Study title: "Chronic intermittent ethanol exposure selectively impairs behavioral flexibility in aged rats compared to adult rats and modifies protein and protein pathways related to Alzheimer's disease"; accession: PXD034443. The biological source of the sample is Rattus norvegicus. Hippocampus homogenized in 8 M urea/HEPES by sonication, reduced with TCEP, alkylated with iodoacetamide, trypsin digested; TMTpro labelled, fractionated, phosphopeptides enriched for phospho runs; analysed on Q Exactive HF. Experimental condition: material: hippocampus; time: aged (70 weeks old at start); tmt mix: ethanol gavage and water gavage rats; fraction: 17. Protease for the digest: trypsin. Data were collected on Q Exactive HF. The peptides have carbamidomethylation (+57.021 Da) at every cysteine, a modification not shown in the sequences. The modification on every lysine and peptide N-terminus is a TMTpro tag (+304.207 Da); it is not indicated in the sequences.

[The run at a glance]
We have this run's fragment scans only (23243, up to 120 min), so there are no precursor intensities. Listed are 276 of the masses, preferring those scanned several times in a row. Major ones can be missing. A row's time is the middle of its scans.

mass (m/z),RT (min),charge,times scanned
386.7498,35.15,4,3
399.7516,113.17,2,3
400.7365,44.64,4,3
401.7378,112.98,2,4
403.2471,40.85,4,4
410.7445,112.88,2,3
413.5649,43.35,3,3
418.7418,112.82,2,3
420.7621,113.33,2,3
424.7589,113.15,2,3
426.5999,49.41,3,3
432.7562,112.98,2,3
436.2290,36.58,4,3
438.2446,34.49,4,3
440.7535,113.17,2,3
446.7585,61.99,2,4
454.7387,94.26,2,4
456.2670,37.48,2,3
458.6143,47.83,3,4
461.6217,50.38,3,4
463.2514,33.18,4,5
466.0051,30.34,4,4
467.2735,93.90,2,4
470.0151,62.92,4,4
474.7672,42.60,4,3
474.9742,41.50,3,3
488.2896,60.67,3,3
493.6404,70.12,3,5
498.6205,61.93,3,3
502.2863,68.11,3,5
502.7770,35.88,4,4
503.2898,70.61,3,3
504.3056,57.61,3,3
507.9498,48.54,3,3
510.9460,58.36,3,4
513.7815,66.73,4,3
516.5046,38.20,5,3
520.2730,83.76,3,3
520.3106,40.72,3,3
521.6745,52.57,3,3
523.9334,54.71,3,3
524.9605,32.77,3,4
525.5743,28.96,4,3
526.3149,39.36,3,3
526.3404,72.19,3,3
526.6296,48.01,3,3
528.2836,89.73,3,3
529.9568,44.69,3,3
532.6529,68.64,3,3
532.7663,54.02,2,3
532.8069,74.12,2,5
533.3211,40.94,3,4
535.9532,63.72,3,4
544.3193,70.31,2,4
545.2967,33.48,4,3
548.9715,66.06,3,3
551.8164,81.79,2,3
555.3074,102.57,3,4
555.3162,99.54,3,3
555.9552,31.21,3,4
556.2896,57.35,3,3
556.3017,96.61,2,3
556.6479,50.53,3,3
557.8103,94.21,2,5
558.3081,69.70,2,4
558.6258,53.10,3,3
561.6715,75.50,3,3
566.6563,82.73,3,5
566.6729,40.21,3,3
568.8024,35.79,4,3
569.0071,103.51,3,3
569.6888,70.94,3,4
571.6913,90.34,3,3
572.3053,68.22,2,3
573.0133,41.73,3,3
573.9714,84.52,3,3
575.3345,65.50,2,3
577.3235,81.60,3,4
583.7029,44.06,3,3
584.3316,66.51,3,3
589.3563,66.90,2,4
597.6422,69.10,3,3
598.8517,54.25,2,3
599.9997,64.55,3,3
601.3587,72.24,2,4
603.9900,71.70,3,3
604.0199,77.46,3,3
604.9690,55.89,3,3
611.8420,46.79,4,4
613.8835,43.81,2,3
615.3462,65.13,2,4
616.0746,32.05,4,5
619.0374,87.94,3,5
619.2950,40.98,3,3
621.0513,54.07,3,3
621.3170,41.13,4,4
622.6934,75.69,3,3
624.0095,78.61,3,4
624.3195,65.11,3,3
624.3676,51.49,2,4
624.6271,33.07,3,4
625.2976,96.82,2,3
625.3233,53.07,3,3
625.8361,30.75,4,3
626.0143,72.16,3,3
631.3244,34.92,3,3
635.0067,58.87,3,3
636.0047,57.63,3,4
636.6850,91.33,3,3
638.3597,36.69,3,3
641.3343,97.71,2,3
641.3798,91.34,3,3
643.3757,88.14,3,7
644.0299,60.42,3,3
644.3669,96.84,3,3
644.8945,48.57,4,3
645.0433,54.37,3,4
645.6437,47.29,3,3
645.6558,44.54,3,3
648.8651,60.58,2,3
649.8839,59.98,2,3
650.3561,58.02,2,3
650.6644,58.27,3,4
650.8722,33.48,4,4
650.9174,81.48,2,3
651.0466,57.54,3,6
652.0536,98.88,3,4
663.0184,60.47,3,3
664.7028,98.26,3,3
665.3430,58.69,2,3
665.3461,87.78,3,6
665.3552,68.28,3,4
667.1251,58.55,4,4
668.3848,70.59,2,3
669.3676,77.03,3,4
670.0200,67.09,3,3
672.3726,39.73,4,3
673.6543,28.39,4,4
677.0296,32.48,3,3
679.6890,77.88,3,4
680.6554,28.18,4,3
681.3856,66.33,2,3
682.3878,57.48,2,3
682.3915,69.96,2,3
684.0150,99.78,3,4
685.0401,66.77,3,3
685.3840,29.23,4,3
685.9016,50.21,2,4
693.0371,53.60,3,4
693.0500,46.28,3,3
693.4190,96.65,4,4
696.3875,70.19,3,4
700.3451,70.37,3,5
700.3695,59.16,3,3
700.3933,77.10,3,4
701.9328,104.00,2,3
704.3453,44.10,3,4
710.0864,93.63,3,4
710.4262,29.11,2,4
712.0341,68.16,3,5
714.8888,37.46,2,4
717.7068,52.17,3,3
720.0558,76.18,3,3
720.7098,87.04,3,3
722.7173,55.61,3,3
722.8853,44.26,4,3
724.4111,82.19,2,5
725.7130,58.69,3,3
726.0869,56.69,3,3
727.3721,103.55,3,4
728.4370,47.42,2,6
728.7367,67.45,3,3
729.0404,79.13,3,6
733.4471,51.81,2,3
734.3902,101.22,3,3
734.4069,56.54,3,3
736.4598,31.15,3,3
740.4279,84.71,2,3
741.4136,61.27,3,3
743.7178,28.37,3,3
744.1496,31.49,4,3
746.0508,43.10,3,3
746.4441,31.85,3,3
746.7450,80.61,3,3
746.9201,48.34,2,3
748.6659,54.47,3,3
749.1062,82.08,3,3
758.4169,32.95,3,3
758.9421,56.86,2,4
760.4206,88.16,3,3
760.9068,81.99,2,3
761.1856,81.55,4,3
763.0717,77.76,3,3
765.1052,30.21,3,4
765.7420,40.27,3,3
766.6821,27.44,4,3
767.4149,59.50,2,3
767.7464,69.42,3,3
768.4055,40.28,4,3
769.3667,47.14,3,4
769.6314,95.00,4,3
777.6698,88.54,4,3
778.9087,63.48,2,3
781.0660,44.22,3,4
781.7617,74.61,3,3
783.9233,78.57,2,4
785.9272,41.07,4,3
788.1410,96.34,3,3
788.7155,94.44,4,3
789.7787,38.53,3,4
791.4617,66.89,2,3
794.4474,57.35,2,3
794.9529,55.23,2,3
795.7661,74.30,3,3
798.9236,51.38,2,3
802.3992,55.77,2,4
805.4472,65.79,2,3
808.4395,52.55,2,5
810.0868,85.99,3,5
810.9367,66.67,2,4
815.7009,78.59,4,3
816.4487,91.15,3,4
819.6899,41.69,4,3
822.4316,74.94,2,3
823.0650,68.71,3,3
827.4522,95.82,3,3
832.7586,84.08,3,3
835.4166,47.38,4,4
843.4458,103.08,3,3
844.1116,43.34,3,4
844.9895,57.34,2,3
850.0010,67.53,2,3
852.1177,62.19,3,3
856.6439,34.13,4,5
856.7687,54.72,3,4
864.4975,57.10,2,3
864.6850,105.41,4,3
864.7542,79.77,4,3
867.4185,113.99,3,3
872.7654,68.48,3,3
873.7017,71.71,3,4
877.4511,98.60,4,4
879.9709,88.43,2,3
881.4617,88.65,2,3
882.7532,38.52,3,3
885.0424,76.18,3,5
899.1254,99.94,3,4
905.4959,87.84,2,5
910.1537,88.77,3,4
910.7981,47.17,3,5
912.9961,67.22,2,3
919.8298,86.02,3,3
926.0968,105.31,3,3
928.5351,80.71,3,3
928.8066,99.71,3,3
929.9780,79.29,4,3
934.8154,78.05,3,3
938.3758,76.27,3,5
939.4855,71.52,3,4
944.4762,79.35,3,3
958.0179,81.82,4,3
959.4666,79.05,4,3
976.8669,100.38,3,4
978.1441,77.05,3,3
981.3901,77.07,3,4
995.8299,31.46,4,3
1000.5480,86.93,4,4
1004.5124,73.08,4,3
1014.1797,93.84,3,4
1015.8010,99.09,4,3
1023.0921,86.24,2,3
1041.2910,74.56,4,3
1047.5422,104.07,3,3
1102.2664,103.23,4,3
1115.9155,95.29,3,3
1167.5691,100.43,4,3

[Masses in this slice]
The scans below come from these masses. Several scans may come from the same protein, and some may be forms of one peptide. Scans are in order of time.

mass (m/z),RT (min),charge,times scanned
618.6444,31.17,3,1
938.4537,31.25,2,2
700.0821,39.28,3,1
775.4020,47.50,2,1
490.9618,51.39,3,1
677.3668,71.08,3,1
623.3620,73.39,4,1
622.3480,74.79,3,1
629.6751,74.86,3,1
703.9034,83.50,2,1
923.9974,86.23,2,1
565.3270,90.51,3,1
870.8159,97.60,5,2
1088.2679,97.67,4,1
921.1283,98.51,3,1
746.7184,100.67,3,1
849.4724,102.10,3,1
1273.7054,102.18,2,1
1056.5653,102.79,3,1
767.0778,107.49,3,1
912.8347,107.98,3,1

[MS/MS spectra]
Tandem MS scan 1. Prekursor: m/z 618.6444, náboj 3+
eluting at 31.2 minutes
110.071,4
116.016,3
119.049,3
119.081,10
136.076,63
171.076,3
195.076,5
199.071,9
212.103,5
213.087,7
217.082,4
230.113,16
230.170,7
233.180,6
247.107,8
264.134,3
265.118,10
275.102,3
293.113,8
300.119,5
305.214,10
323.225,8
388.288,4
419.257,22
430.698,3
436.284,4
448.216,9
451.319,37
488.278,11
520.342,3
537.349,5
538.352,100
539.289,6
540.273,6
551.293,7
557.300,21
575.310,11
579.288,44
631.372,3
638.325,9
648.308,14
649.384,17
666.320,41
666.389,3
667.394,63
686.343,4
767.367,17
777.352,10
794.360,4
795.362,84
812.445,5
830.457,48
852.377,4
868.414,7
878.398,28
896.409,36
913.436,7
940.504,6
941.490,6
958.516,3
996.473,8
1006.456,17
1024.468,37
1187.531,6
Explained peaks: 451.319 -> y(1) +K; 538.352 -> y(2) +S; 667.394 -> y(3) +E; 830.457 -> y(4) +Y; 958.516 -> y(5) +Q; 638.325 -> y(8) 2+ +SET; 419.257 -> b(1) +N; 579.288 -> b(2) +C; 666.320 -> b(3) +S; 795.362 -> b(4) +E; 896.409 -> b(5) +T; 1024.468 -> b(6) +Q; 1187.531 -> b(7) +Y; 520.342 -> y(2)-H2O; 649.384 -> y(3)-H2O; 812.445 -> y(4)-H2O; 940.504 -> y(5)-H2O; 941.490 -> y(5)-NH3; 648.308 -> b(3)-H2O; 777.352 -> b(4)-H2O; 878.398 -> b(5)-H2O; 1006.456 -> b(6)-H2O; 551.293 -> a(2); 767.367 -> a(4); 868.414 -> a(5); 996.473 -> a(6); 199.071 -> SE-H2O internal; 212.103 -> TQ-H2O internal; 217.082 -> SE internal; 230.113 -> TQ internal; 265.118 -> YE-CO internal; 275.102 -> YE-H2O internal; 293.113 -> YE internal; 136.076 -> immonium Y; 305.214 -> cleaved tag
Candidate: NCSETQYESK (confidence 99%)

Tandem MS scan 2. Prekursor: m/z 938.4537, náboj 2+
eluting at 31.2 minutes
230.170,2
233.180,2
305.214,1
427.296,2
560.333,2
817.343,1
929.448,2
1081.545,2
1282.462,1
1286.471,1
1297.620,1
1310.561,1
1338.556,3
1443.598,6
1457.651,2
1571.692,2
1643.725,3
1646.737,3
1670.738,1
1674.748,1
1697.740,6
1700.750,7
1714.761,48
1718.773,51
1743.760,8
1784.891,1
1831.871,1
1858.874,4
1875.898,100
Explained peaks: 1081.545 -> y(6); 1297.620 -> y(8) +SE; 1457.651 -> y(9) +C; 1338.556 -> b(8); 1310.561 -> a(8); 929.448 -> p-H2O 2+; 1875.898 -> p; 305.214 -> cleaved tag
Candidate: NCSETQYESK and a sodium ion in place of a proton (+21.982 Da), position not fixed by the fragments (confidence 40%)

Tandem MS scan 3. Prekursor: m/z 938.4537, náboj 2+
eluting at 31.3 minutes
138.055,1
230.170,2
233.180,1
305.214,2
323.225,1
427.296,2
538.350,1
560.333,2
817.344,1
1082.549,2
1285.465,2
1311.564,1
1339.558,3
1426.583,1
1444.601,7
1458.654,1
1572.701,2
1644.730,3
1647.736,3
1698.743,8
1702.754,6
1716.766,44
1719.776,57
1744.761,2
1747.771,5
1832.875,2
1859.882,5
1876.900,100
Explained peaks: 538.350 -> y(2) +SK; 305.214 -> cleaved tag
Candidate: NCSETQYESK and a sodium ion in place of a proton (+21.982 Da), position not fixed by the fragments (confidence 40%)

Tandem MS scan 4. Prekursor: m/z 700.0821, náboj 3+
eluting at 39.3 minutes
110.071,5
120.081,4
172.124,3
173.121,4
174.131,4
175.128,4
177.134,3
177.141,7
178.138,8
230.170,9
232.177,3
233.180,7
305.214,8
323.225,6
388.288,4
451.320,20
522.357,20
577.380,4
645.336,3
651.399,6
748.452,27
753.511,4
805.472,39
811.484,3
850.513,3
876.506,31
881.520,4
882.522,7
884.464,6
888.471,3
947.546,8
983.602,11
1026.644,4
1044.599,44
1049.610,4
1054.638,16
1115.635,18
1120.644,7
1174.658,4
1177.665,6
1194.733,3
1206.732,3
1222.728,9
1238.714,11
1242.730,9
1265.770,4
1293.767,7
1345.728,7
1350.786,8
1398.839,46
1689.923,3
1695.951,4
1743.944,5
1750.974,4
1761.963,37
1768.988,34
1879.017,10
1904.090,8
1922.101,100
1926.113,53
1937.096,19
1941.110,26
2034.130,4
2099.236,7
Explained peaks: nothing assigned
Candidate: unassigned

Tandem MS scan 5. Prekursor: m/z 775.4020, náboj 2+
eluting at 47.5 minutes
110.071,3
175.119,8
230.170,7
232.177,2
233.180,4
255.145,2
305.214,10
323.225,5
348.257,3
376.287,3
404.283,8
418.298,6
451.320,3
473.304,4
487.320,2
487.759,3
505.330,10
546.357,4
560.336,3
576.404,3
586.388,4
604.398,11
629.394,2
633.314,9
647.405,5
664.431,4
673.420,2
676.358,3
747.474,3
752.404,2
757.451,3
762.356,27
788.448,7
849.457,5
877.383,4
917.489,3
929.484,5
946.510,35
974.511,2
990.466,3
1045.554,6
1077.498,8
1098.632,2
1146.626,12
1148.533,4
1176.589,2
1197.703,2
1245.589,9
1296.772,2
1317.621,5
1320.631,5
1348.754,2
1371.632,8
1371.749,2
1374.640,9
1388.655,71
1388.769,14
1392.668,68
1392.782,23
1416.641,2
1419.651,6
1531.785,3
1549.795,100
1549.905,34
Explained peaks: 175.119 -> y(1) +R; 633.314 -> y(7); 762.356 -> y(8) +E; 877.383 -> y(9) +D; 990.466 -> y(10) +L; 1077.498 -> y(11) +S; 1148.533 -> y(12) +A; 473.304 -> b(2) +PA; 560.336 -> b(3) +S; 673.420 -> b(4) +L; 788.448 -> b(5) +D; 917.489 -> b(6) +E; 974.511 -> b(7) +G; 1045.554 -> b(8) +A; 1176.589 -> b(9) +M; 946.510 -> a(7); 1549.795 -> p; 305.214 -> cleaved tag
Candidate: PASLDEGAMAGAR (confidence 90%)

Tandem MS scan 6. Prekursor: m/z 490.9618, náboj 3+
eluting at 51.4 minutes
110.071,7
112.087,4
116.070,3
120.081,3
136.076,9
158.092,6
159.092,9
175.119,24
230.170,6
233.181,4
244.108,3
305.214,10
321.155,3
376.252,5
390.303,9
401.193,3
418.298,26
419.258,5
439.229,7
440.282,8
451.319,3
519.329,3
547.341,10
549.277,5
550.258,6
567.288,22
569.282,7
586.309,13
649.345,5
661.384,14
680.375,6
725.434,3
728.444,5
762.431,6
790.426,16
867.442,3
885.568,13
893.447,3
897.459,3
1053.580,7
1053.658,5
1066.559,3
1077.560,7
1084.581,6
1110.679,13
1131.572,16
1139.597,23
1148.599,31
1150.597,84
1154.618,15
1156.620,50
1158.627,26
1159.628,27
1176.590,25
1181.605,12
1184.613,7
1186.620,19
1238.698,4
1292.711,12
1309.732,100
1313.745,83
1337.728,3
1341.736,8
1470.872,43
Explained peaks: nothing assigned
Candidate: unidentified

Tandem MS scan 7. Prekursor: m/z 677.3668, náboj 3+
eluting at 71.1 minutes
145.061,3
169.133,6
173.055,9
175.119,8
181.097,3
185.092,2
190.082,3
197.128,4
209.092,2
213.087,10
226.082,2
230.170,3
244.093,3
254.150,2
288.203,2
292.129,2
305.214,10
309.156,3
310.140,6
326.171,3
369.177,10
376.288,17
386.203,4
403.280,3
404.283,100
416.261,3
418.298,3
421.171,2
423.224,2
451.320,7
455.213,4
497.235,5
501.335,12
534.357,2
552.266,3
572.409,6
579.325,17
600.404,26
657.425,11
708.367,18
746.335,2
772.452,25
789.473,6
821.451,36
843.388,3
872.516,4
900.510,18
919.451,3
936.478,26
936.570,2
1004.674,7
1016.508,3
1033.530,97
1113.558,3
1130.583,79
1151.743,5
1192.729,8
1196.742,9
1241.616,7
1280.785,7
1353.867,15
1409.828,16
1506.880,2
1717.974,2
Explained peaks: 175.119 -> y(1) +R; 288.203 -> y(2) +I; 416.261 -> y(3) +Q; 579.325 -> y(4) +Y; 708.367 -> y(5) +E; 821.451 -> y(6) +I; 936.478 -> y(7) +D; 1033.530 -> y(8) +P; 1130.583 -> y(9) +P; 404.283 -> b(1) +V; 501.335 -> b(2) +P; 600.404 -> b(3) +V; 657.425 -> b(4) +G; 772.452 -> b(5) +D; 900.510 -> b(6) +Q; 919.451 -> y(7)-NH3; 1016.508 -> y(8)-NH3; 1113.558 -> y(9)-NH3; 1241.616 -> y(10)-NH3; 376.288 -> a(1); 572.409 -> a(3); 872.516 -> a(6); 145.061 -> GD-CO internal; 169.133 -> PV-CO internal; 173.055 -> GD internal; 185.092 -> PD-CO internal; 197.128 -> PV internal; 213.087 -> PD internal; 244.093 -> DQ internal; 254.150 -> PVG internal; 292.129 -> YQ internal; 310.140 -> PPD internal; 326.171 -> PDI internal; 369.177 -> PVGD internal; 421.171 -> EYQ internal; 423.224 -> PPDI internal; 455.213 -> PDIE internal; 497.235 -> PVGDQ internal; 552.266 -> PPDIE internal; 746.335 -> PDIEYQ internal; 305.214 -> cleaved tag
Candidate: VPVGDQPPDIEYQIR (confidence 99%)

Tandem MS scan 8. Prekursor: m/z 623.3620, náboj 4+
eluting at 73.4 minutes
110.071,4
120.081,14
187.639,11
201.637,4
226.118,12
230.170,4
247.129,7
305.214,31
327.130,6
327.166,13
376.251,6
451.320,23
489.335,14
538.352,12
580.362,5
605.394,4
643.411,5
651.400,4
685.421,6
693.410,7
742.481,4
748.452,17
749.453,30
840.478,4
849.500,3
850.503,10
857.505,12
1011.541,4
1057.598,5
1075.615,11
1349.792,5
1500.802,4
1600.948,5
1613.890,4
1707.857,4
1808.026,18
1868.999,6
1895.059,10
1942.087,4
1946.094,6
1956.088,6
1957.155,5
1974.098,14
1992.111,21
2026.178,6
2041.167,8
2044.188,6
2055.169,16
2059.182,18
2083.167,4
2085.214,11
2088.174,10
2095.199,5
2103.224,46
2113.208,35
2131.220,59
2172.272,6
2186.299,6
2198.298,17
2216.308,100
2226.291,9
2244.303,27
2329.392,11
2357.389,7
Explained peaks: 247.129 -> y(2) +LD; 1808.026 -> y(16); 1895.059 -> y(17) +S; 1992.111 -> y(18) +P; 1957.155 -> b(15); 2044.188 -> b(16) +S; 2131.220 -> b(17) +S; 2244.303 -> b(18) +L; 2357.389 -> b(19) +L; 1011.541 -> y(9)-H2O; 1974.098 -> y(18)-H2O; 1600.948 -> b(12)-NH3; 849.500 -> b(13)-NH3 2+; 2026.178 -> b(16)-H2O; 2113.208 -> b(17)-H2O; 1057.598 -> b(17)-NH3 2+; 2226.291 -> b(18)-H2O; 2103.224 -> a(17); 2216.308 -> a(18); 2329.392 -> a(19); 305.214 -> cleaved tag
Candidate: PPPSPTRPTIIRPLESSLLD (confidence 55%)

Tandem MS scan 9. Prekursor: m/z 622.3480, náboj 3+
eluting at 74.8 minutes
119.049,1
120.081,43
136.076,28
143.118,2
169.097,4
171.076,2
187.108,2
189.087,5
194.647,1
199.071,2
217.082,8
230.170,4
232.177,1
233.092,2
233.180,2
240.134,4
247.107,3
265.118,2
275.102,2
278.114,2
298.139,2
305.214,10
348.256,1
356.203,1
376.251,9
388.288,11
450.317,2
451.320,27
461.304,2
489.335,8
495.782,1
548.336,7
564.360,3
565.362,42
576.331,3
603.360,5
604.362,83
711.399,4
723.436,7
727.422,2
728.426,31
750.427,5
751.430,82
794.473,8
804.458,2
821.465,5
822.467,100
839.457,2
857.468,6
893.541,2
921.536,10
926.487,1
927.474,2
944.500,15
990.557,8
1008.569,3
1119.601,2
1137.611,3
Explained peaks: 451.320 -> y(1) +K; 565.362 -> y(2) +N; 728.426 -> y(3) +Y; 857.468 -> y(4) +E; 944.500 -> y(5) +S; 376.251 -> b(1) +A; 489.335 -> b(2) +L; 604.362 -> b(3) +D; 751.430 -> b(4) +F; 822.467 -> b(5) +A; 921.536 -> b(6) +V; 1008.569 -> b(7) +S; 1137.611 -> b(8) +E; 548.336 -> y(2)-NH3; 711.399 -> y(3)-NH3; 356.203 -> y(3)-NH3 2+; 839.457 -> y(4)-H2O; 926.487 -> y(5)-H2O; 927.474 -> y(5)-NH3; 804.458 -> b(5)-H2O; 990.557 -> b(7)-H2O; 1119.601 -> b(8)-H2O; 348.256 -> a(1); 723.436 -> a(4); 794.473 -> a(5); 893.541 -> a(6); 169.097 -> VS-H2O internal; 187.108 -> VS internal; 189.087 -> SE-CO internal; 199.071 -> SE-H2O internal; 217.082 -> SE internal; 278.114 -> YN internal; 120.081 -> immonium F; 136.076 -> immonium Y; 305.214 -> cleaved tag
Candidate: ALDFAVSEYNK (confidence 99%)

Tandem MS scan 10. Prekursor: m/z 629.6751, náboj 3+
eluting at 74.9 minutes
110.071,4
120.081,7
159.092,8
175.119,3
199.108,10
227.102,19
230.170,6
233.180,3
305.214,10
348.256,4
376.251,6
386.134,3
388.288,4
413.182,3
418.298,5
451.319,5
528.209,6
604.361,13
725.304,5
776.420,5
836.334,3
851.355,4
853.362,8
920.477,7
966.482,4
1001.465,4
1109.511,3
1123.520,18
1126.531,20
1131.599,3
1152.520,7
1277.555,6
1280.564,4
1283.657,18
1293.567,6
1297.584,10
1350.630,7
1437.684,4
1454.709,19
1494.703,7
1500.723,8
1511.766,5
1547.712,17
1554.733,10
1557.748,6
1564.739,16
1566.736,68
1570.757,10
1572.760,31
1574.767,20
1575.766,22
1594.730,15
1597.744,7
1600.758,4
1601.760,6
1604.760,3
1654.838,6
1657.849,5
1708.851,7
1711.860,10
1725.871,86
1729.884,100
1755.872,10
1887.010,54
Explained peaks: nothing assigned
Candidate: no confident match

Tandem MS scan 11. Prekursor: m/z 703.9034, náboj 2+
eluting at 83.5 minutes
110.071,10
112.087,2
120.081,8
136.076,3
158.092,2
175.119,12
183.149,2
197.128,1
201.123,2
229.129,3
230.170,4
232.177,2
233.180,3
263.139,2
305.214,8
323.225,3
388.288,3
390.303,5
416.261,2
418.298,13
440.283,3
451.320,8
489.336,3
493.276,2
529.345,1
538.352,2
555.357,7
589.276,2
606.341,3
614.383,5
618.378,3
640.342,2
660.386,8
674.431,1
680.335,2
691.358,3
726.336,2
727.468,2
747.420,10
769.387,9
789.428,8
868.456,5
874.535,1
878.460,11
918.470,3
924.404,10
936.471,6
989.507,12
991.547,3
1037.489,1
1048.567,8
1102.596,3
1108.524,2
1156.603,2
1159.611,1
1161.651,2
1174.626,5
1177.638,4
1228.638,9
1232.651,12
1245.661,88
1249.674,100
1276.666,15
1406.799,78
Explained peaks: 175.119 -> y(1) +R; 416.261 -> y(4) +GLA; 529.345 -> y(5) +L; 660.386 -> y(6) +M; 789.428 -> y(7) +E; 918.470 -> y(8) +E; 989.507 -> y(9) +A; 418.298 -> b(1) +L; 489.336 -> b(2) +A; 618.378 -> b(3) +E; 747.420 -> b(4) +E; 878.460 -> b(5) +M; 991.547 -> b(6) +L; 1048.567 -> b(7) +G; 1161.651 -> b(8) +L; 158.092 -> y(1)-NH3; 229.129 -> y(2)-NH3; 390.303 -> a(1); 1406.799 -> p; 112.087 -> immonium R-NH3; 305.214 -> cleaved tag
Candidate: LAEEMLGLAR (confidence 99%)

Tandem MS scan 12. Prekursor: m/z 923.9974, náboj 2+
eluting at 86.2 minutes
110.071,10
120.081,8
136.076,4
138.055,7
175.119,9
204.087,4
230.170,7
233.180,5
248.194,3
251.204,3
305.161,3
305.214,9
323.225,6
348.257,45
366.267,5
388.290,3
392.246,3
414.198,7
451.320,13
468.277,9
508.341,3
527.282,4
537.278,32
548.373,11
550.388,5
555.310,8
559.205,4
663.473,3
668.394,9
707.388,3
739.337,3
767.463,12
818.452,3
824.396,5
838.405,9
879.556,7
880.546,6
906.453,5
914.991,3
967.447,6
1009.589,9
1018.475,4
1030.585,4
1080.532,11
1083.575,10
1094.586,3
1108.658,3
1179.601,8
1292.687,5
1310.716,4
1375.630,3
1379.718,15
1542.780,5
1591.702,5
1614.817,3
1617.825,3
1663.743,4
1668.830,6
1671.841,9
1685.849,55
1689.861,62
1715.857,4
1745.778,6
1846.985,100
Explained peaks: 175.119 -> y(1) +R; 537.278 -> y(5); 739.337 -> y(7) +SD; 838.405 -> y(8) +V; 967.447 -> y(9) +E; 1080.532 -> y(10) +L; 1179.601 -> y(11) +V; 1292.687 -> y(12) +L; 1379.718 -> y(13) +S; 468.277 -> b(1) +Y; 555.310 -> b(2) +S; 668.394 -> b(3) +L; 767.463 -> b(4) +V; 880.546 -> b(5) +L; 1009.589 -> b(6) +E; 1108.658 -> b(7) +V; 1310.716 -> b(9) +SD; 305.161 -> y(2)-NH3; 914.991 -> p-H2O 2+; 1846.985 -> p; 120.081 -> immonium F; 136.076 -> immonium Y; 305.214 -> cleaved tag
Candidate: YSLVLEVSDSGAFR (confidence 99%)

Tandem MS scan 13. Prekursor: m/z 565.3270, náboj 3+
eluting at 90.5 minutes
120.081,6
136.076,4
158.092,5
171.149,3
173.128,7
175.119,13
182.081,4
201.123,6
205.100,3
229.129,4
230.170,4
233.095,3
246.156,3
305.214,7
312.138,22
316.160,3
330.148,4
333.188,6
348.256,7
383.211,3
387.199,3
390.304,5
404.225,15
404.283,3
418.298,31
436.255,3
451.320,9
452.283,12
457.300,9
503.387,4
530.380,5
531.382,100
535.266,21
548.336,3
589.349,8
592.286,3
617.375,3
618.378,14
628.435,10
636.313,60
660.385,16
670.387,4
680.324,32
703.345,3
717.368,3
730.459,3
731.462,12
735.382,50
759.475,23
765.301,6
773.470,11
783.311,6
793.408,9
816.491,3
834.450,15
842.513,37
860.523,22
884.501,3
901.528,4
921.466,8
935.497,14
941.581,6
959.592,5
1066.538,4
Explained peaks: 175.119 -> y(1) +R; 246.156 -> y(2) +A; 333.188 -> y(3) +S; 404.225 -> y(4) +A; 535.266 -> y(5) +M; 636.313 -> y(6) +T; 735.382 -> y(7) +V; 834.450 -> y(8) +V; 935.497 -> y(9) +T; 1066.538 -> y(10) +M; 418.298 -> b(1) +L; 531.382 -> b(2) +L; 628.435 -> b(3) +P; 759.475 -> b(4) +M; 860.523 -> b(5) +T; 959.592 -> b(6) +V; 158.092 -> y(1)-NH3; 229.129 -> y(2)-NH3; 316.160 -> y(3)-NH3; 387.199 -> y(4)-NH3; 717.368 -> y(7)-H2O; 842.513 -> b(5)-H2O; 941.581 -> b(6)-H2O; 390.304 -> a(1); 503.387 -> a(2); 173.128 -> TV-CO internal; 201.123 -> TV internal; 205.100 -> MT-CO internal; 233.095 -> MT internal; 312.138 -> PMT-H2O internal; 330.148 -> PMT internal; 305.214 -> cleaved tag
Candidate: LLPMTVVTMASAR (confidence 99%)
Likely also present: MEDIQLAMVIAR (3+), giving 589.349 -> y(5); 660.385 -> y(6); 680.324 -> b(3); 773.470 -> y(7); 793.408 -> b(4); 901.528 -> y(8); 921.466 -> b(5)

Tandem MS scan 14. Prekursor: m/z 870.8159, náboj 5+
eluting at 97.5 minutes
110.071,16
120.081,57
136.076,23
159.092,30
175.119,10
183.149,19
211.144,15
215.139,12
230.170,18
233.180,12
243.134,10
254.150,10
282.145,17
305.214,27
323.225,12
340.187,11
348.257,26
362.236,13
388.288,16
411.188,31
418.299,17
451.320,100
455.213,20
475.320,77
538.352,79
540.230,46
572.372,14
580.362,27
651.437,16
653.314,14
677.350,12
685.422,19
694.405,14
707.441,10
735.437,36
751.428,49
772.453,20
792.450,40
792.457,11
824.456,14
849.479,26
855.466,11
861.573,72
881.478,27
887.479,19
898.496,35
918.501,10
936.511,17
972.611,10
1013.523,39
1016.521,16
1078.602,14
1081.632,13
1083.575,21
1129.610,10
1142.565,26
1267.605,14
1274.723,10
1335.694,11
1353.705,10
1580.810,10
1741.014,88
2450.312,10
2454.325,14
Explained peaks: 451.320 -> y(1) +K; 538.352 -> y(2) +S; 685.422 -> y(3) +F; 772.453 -> y(4) +S; 887.479 -> y(5) +D; 1016.521 -> y(6) +E; 1129.610 -> y(7) +L; 362.236 -> b(1) +G; 475.320 -> b(2) +L; 572.372 -> b(3) +P; 735.437 -> b(4) +Y; 792.457 -> b(5) +G; 849.479 -> b(6) +G; 936.511 -> b(7) +S; 1267.605 -> b(11); 918.501 -> b(7)-H2O; 707.441 -> a(4); 120.081 -> immonium F; 136.076 -> immonium Y; 305.214 -> cleaved tag
Candidate: GLPYGGSCGGGIDGGGSSVTTSGEFSNDITELEDSFSK (confidence 90%)

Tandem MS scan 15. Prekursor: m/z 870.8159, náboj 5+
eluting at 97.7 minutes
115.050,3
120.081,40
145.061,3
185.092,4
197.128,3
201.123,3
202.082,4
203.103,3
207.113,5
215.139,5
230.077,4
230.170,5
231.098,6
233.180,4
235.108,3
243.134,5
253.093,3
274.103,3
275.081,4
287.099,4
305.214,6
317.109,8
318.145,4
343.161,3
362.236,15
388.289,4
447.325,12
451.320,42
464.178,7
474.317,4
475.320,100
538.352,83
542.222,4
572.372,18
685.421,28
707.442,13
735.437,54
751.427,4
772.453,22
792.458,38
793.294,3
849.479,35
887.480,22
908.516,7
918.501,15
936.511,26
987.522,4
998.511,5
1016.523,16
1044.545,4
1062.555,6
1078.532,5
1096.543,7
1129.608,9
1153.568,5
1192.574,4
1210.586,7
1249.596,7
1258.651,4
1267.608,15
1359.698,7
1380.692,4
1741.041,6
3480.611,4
Same precursor as scan 14 and at about the same time. Shared peaks include that scan's b(11), y(1), y(2), y(3), y(4), y(5), y(6) and y(7).
Explained peaks: 451.320 -> y(1) +K; 538.352 -> y(2) +S; 685.421 -> y(3) +F; 772.453 -> y(4) +S; 887.480 -> y(5) +D; 1016.523 -> y(6) +E; 1129.608 -> y(7) +L; 1258.651 -> y(8) +E; 1359.698 -> y(9) +T; 362.236 -> b(1) +G; 475.320 -> b(2) +L; 572.372 -> b(3) +P; 735.437 -> b(4) +Y; 792.458 -> b(5) +G; 849.479 -> b(6) +G; 936.511 -> b(7) +S; 1096.543 -> b(8) +C; 1153.568 -> b(9) +G; 1210.586 -> b(10) +G; 1267.608 -> b(11) +G; 1380.692 -> b(12) +I; 998.511 -> y(6)-H2O; 918.501 -> b(7)-H2O; 1078.532 -> b(8)-H2O; 1192.574 -> b(10)-H2O; 1249.596 -> b(11)-H2O; 447.325 -> a(2); 707.442 -> a(4); 908.516 -> a(7); 115.050 -> GG internal; 145.061 -> GS internal; 185.092 -> TT-H2O internal; 197.128 -> IT-H2O internal; 201.123 -> VT internal; 202.082 -> SN internal; 203.103 -> TT internal; 207.113 -> FS-CO internal; 215.139 -> IT internal; 230.077 -> ND internal; 231.098 -> TE internal; 235.108 -> FS internal; 243.134 -> EL internal; 274.103 -> SGE internal; 275.081 -> CGG internal; 287.099 -> DGGG internal; 317.109 -> SND internal; 318.145 -> PYG internal; 343.161 -> NDI internal; 464.178 -> FSND internal; 120.081 -> immonium F; 305.214 -> cleaved tag
Candidate: GLPYGGSCGGGIDGGGSSVTTSGEFSNDITELEDSFSK (confidence 99%)

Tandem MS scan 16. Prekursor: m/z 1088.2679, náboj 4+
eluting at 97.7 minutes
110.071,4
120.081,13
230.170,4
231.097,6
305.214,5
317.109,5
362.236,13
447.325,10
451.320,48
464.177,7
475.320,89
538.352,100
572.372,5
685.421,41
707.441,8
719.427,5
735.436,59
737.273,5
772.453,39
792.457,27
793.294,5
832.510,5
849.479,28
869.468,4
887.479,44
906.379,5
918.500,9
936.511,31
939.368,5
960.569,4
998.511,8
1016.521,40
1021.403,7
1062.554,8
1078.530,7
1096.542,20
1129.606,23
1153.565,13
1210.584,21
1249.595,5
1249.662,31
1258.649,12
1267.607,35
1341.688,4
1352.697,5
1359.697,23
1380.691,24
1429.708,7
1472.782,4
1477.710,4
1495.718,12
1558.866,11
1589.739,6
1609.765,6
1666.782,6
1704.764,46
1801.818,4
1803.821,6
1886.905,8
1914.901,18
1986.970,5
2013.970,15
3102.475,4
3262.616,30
Same neutral mass as scan 14, at another charge and at about the same time. Recurring here: that scan's b(11), y(1), y(2), y(3), y(4), y(5), y(6) and y(7).
Explained peaks: 451.320 -> y(1) +K; 538.352 -> y(2) +S; 685.421 -> y(3) +F; 772.453 -> y(4) +S; 887.479 -> y(5) +D; 1016.521 -> y(6) +E; 1129.606 -> y(7) +L; 1258.649 -> y(8) +E; 1359.697 -> y(9) +T; 1472.782 -> y(10) +I; 362.236 -> b(1) +G; 475.320 -> b(2) +L; 572.372 -> b(3) +P; 735.436 -> b(4) +Y; 792.457 -> b(5) +G; 849.479 -> b(6) +G; 936.511 -> b(7) +S; 1096.542 -> b(8) +C; 1153.565 -> b(9) +G; 1210.584 -> b(10) +G; 1267.607 -> b(11) +G; 1380.691 -> b(12) +I; 1495.718 -> b(13) +D; 1609.765 -> b(15) +GG; 1666.782 -> b(16) +G; 869.468 -> y(5)-H2O; 998.511 -> y(6)-H2O; 1341.688 -> y(9)-H2O; 918.500 -> b(7)-H2O; 1078.530 -> b(8)-H2O; 1249.595 -> b(11)-H2O; 1477.710 -> b(13)-H2O; 447.325 -> a(2); 707.441 -> a(4); 1352.697 -> a(12); 231.097 -> TE internal; 317.109 -> SND internal; 464.177 -> FSND internal; 120.081 -> immonium F; 305.214 -> cleaved tag
Candidate: GLPYGGSCGGGIDGGGSSVTTSGEFSNDITELEDSFSK (confidence 99%)

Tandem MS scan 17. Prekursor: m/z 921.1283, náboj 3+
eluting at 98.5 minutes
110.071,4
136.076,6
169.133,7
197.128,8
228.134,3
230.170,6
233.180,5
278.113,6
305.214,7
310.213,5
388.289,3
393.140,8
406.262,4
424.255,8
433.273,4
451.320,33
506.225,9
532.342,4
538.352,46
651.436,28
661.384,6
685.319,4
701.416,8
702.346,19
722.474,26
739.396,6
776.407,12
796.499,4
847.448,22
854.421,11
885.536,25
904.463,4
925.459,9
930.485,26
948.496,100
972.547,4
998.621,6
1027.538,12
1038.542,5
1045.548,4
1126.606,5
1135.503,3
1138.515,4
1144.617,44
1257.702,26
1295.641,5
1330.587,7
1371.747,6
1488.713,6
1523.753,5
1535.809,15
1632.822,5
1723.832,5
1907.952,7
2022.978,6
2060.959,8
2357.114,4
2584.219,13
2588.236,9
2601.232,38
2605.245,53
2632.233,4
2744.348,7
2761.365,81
Explained peaks: 451.320 -> y(1) +K; 701.416 -> y(3) +SY; 1523.753 -> y(10); 1723.832 -> y(12) +AE; 1907.952 -> y(14) +AI; 2022.978 -> y(15) +D; 406.262 -> b(1) +T; 739.396 -> b(4) +AFD; 854.421 -> b(5) +D; 925.459 -> b(6) +A; 1038.542 -> b(7) +I; 1488.713 -> b(11); 2060.959 -> b(16); 2761.365 -> p; 136.076 -> immonium Y; 305.214 -> cleaved tag
Candidate: TAFDDAIAELDTLNEDSYK with a sodium ion in place of a proton (+21.982 Da) (unlocalised) (confidence 35%)

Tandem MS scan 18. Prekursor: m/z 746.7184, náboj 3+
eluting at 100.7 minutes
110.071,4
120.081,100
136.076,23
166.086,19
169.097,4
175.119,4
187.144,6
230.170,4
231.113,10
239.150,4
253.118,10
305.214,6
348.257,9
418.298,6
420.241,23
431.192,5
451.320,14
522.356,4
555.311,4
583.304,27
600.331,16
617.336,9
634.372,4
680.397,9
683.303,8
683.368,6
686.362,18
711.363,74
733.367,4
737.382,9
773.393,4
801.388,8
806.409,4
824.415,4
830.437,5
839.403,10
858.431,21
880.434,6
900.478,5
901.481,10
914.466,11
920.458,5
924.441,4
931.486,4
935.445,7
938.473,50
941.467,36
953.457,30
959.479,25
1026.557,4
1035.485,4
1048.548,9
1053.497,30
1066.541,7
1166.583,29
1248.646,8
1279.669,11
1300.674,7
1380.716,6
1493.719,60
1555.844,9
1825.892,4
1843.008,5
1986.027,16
Explained peaks: 166.086 -> y(1) +F; 253.118 -> y(2) +S; 683.303 -> y(6); 839.403 -> y(7) +R; 938.473 -> y(8) +V; 1053.497 -> y(9) +D; 1166.583 -> y(10) +L; 1279.669 -> y(11) +I; 1380.716 -> y(12) +T; 420.241 -> b(1) +D; 583.304 -> b(2) +Y; 711.363 -> b(3) +Q; 858.431 -> b(4) +F; 959.479 -> b(5) +T; 1300.674 -> b(8) +ILD; 1555.844 -> b(10) +VR; 1986.027 -> b(14); 920.458 -> y(8)-H2O; 1035.485 -> y(9)-H2O; 941.467 -> b(5)-H2O; 555.311 -> a(2); 683.368 -> a(3); 830.437 -> a(4); 931.486 -> a(5); 169.097 -> PA internal; 431.192 -> PAFD internal; 120.081 -> immonium F; 136.076 -> immonium Y; 305.214 -> cleaved tag
Candidate: DYQFTILDVRPAFDSF (confidence 99%)

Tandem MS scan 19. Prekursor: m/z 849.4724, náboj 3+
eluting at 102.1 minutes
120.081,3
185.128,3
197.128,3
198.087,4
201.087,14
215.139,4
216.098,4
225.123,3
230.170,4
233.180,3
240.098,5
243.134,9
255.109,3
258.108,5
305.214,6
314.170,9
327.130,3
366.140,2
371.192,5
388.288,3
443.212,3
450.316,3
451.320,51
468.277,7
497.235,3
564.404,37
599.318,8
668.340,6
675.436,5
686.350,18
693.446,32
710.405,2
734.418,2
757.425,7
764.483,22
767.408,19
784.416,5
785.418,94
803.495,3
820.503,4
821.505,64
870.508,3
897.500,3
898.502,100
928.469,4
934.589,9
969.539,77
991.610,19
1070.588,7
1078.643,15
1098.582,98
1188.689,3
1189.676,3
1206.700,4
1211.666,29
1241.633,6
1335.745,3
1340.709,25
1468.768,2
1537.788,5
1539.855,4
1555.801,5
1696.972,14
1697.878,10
Explained peaks: 451.320 -> y(1) +K; 564.404 -> y(2) +L; 693.446 -> y(3) +E; 764.483 -> y(4) +A; 821.505 -> y(5) +G; 934.589 -> y(6) +L; 991.610 -> y(7) +G; 1078.643 -> y(8) +S; 1206.700 -> y(9) +Q; 1335.745 -> y(10) +E; 468.277 -> b(1) +Y; 599.318 -> b(2) +M; 686.350 -> b(3) +S; 785.418 -> b(4) +V; 898.502 -> b(5) +I; 969.539 -> b(6) +A; 1098.582 -> b(7) +E; 1211.666 -> b(8) +L; 1340.709 -> b(9) +E; 1468.768 -> b(10) +Q; 1555.801 -> b(11) +S; 675.436 -> y(3)-H2O; 803.495 -> y(5)-H2O; 1188.689 -> y(9)-H2O; 1189.676 -> y(9)-NH3; 668.340 -> b(3)-H2O; 767.408 -> b(4)-H2O; 1537.788 -> b(11)-H2O; 757.425 -> a(4); 870.508 -> a(5); 1070.588 -> a(7); 185.128 -> IA internal; 198.087 -> QS-H2O internal; 201.087 -> AE internal; 215.139 -> EL-CO internal; 216.098 -> QS internal; 225.123 -> EL-H2O internal; 240.098 -> EQ-H2O internal; 243.134 -> EL internal; 258.108 -> EQ internal; 314.170 -> IAE internal; 371.192 -> LEQ internal; 443.212 -> AELE internal; 305.214 -> cleaved tag
Candidate: YMSVIAELEQSGLGAELK (confidence 99%)

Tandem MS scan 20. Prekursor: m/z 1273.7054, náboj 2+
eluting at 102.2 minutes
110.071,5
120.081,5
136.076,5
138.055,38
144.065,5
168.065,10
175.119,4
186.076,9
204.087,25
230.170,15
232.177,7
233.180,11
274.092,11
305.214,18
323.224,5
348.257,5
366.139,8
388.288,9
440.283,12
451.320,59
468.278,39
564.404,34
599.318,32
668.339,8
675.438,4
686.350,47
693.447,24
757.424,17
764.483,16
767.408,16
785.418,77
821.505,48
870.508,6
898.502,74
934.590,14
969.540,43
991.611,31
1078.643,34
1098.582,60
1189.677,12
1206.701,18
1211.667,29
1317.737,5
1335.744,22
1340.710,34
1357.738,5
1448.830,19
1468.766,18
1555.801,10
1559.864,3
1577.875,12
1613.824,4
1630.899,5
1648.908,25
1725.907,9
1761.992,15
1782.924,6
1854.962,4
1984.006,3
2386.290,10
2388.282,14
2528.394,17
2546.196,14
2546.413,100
Same neutral mass as scan 19, in a different charge state and at about the same time. The peaks in common include scan 19's y(3), y(4), y(5), y(6), y(7), y(8), y(9) and y(10).
Explained peaks: 451.320 -> y(1) +K; 564.404 -> y(2) +L; 693.447 -> y(3) +E; 764.483 -> y(4) +A; 821.505 -> y(5) +G; 934.590 -> y(6) +L; 991.611 -> y(7) +G; 1078.643 -> y(8) +S; 1206.701 -> y(9) +Q; 1335.744 -> y(10) +E; 1448.830 -> y(11) +L; 1577.875 -> y(12) +E; 1648.908 -> y(13) +A; 1761.992 -> y(14) +I; 468.278 -> b(1) +Y; 599.318 -> b(2) +M; 686.350 -> b(3) +S; 785.418 -> b(4) +V; 898.502 -> b(5) +I; 969.540 -> b(6) +A; 1098.582 -> b(7) +E; 1211.667 -> b(8) +L; 1340.710 -> b(9) +E; 1468.766 -> b(10) +Q; 1555.801 -> b(11) +S; 1725.907 -> b(13) +GL; 1782.924 -> b(14) +G; 675.438 -> y(3)-H2O; 1189.677 -> y(9)-NH3; 1317.737 -> y(10)-H2O; 1559.864 -> y(12)-H2O; 1630.899 -> y(13)-H2O; 668.339 -> b(3)-H2O; 767.408 -> b(4)-H2O; 440.283 -> a(1); 757.424 -> a(4); 870.508 -> a(5); 2546.413 -> p; 136.076 -> immonium Y; 305.214 -> cleaved tag
Candidate: YMSVIAELEQSGLGAELK (confidence 99%)

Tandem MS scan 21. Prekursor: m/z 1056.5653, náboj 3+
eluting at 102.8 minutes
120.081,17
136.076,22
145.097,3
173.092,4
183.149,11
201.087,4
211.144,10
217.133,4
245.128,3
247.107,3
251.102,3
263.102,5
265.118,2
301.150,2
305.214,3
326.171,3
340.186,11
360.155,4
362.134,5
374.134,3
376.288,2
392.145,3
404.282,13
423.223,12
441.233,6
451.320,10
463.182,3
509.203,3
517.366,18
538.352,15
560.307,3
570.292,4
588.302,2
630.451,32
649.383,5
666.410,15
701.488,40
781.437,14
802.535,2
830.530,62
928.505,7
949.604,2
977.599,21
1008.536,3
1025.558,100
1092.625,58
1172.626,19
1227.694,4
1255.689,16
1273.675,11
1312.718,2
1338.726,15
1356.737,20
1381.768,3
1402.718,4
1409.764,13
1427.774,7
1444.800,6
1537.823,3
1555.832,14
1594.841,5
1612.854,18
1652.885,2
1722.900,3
Explained peaks: 451.320 -> y(1) +K; 538.352 -> y(2) +S; 666.410 -> y(3) +Q; 781.437 -> y(4) +D; 928.505 -> y(5) +F; 1025.558 -> y(6) +P; 1172.626 -> y(7) +F; 1273.675 -> y(8) +T; 1402.718 -> y(9) +E; 1612.854 -> y(11) +PL; 404.282 -> b(1) +V; 517.366 -> b(2) +I; 630.451 -> b(3) +L; 701.488 -> b(4) +A; 830.530 -> b(5) +E; 977.599 -> b(6) +F; 1092.625 -> b(7) +D; 1255.689 -> b(8) +Y; 1356.737 -> b(9) +T; 1427.774 -> b(10) +A; 1555.832 -> b(11) +Q; 1652.885 -> b(12) +P; 649.383 -> y(3)-NH3; 1008.536 -> y(6)-NH3; 1594.841 -> y(11)-H2O; 1722.900 -> y(12)-H2O; 1338.726 -> b(9)-H2O; 1409.764 -> b(10)-H2O; 1537.823 -> b(11)-H2O; 376.288 -> a(1); 802.535 -> a(5); 949.604 -> a(6); 1227.694 -> a(8); 145.097 -> TA-CO internal; 173.092 -> TA internal; 183.149 -> PL-CO internal; 201.087 -> AE internal; 211.144 -> PL internal; 217.133 -> FP-CO internal; 245.128 -> FP internal; 247.107 -> YT-H2O internal; 263.102 -> FD internal; 265.118 -> YT internal; 301.150 -> TAQ internal; 340.186 -> PLE internal; 360.155 -> PFD internal; 374.134 -> EFD-H2O internal; 392.145 -> EFD internal; 441.233 -> PLET internal; 463.182 -> AEFD internal; 588.302 -> PLETF internal; 120.081 -> immonium F; 136.076 -> immonium Y; 305.214 -> cleaved tag
Candidate: VILAEFDYTAQPLETFPFDQSK (confidence 99%)

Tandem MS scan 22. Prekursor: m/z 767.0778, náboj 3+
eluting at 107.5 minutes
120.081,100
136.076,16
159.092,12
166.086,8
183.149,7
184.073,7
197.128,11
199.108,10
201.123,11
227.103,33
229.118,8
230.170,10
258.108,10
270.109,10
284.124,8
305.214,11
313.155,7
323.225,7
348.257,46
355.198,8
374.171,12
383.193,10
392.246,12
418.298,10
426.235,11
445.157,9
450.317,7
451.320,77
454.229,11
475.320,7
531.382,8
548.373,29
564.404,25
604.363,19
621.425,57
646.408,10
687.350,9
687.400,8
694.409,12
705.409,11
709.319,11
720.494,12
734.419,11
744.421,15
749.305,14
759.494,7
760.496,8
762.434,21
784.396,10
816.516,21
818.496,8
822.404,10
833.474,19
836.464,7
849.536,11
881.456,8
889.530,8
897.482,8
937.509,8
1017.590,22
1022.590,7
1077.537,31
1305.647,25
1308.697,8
Explained peaks: nothing assigned
Candidate: no reliable match

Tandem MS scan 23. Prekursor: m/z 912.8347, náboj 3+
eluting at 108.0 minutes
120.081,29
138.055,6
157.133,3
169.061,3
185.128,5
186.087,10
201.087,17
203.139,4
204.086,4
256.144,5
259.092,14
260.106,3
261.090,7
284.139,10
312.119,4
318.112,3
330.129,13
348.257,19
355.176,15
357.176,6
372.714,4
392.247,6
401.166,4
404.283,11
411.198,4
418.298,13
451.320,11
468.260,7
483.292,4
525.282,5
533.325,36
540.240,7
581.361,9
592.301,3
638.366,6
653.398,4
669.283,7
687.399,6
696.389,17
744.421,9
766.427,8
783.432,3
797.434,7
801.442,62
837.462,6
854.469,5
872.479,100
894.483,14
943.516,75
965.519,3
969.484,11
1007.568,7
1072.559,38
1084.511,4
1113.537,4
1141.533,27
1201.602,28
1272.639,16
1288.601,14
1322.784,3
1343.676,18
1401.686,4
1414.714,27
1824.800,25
Explained peaks: 203.139 -> y(2) +AL; 1322.784 -> y(14); 404.283 -> b(1) +V; 533.325 -> b(2) +E; 687.399 -> b(4) +PG; 744.421 -> b(5) +G; 801.442 -> b(6) +G; 872.479 -> b(7) +A; 943.516 -> b(8) +A; 1072.559 -> b(9) +E; 1201.602 -> b(10) +E; 1272.639 -> b(11) +A; 1343.676 -> b(12) +A; 1414.714 -> b(13) +A; 185.128 -> y(2)-H2O; 783.432 -> b(6)-H2O; 854.469 -> b(7)-H2O; 186.087 -> GGA internal; 201.087 -> AE internal; 256.144 -> PW-CO internal; 259.092 -> EE internal; 284.139 -> PW internal; 312.119 -> AEE-H2O internal; 330.129 -> AEE internal; 355.176 -> APW internal; 401.166 -> AAEE internal; 411.198 -> PGGGAA internal; 468.260 -> PWAL internal; 525.282 -> PWALG internal; 638.366 -> PWALGL internal
Candidate: VEPGGGAAEEAAAPWALGLGAAGLLAL (confidence 99%)

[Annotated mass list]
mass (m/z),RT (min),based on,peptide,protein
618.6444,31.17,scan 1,NCSETQYESK,Ywhag
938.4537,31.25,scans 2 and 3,"NCSETQYESK and a sodium ion in place of a proton (+21.982 Da), position not fixed by the fragments (only a guess)","Ywhag, if the peptide is right"
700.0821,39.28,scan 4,not assigned,-
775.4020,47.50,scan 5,PASLDEGAMAGAR,Iqsec2
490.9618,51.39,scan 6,not assigned,-
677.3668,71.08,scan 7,VPVGDQPPDIEYQIR,Dnm3
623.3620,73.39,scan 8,PPPSPTRPTIIRPLESSLLD (uncertain),"Dnm3, if the peptide is right"
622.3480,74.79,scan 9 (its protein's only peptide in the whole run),ALDFAVSEYNK,Cst3 (rests on one peptide)
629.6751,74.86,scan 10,not assigned,-
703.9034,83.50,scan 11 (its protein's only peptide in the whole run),LAEEMLGLAR,Use1 (rests on one peptide)
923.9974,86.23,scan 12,YSLVLEVSDSGAFR,Apmap
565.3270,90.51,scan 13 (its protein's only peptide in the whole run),LLPMTVVTMASAR,Mapkap1 (rests on one peptide)
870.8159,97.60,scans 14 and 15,GLPYGGSCGGGIDGGGSSVTTSGEFSNDITELEDSFSK,Iqsec2
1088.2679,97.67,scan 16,GLPYGGSCGGGIDGGGSSVTTSGEFSNDITELEDSFSK,Iqsec2
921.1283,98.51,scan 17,TAFDDAIAELDTLNEDSYK + a sodium ion in place of a proton (+21.982 Da) (site open) (only a guess),"Ywhag, if the peptide is right"
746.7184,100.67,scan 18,DYQFTILDVRPAFDSF,Hccs
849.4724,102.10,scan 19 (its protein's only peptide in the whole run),YMSVIAELEQSGLGAELK,Atpaf1 (rests on one peptide)
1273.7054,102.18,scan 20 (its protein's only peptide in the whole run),YMSVIAELEQSGLGAELK,Atpaf1 (rests on one peptide)
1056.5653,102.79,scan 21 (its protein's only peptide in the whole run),VILAEFDYTAQPLETFPFDQSK,Sqor (rests on one peptide)
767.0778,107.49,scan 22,not assigned,-
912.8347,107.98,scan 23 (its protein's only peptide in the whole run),VEPGGGAAEEAAAPWALGLGAAGLLAL,Cnnm3 (rests on one peptide)

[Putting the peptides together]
- Scans 5, 14, 15 and 16: 2 peptides of IQ motif and Sec7 domain ArfGEF 2 (Iqsec2, A0A8I6GKX8). These scans cover residues 410-422 and 429-466 of its 1488 residues.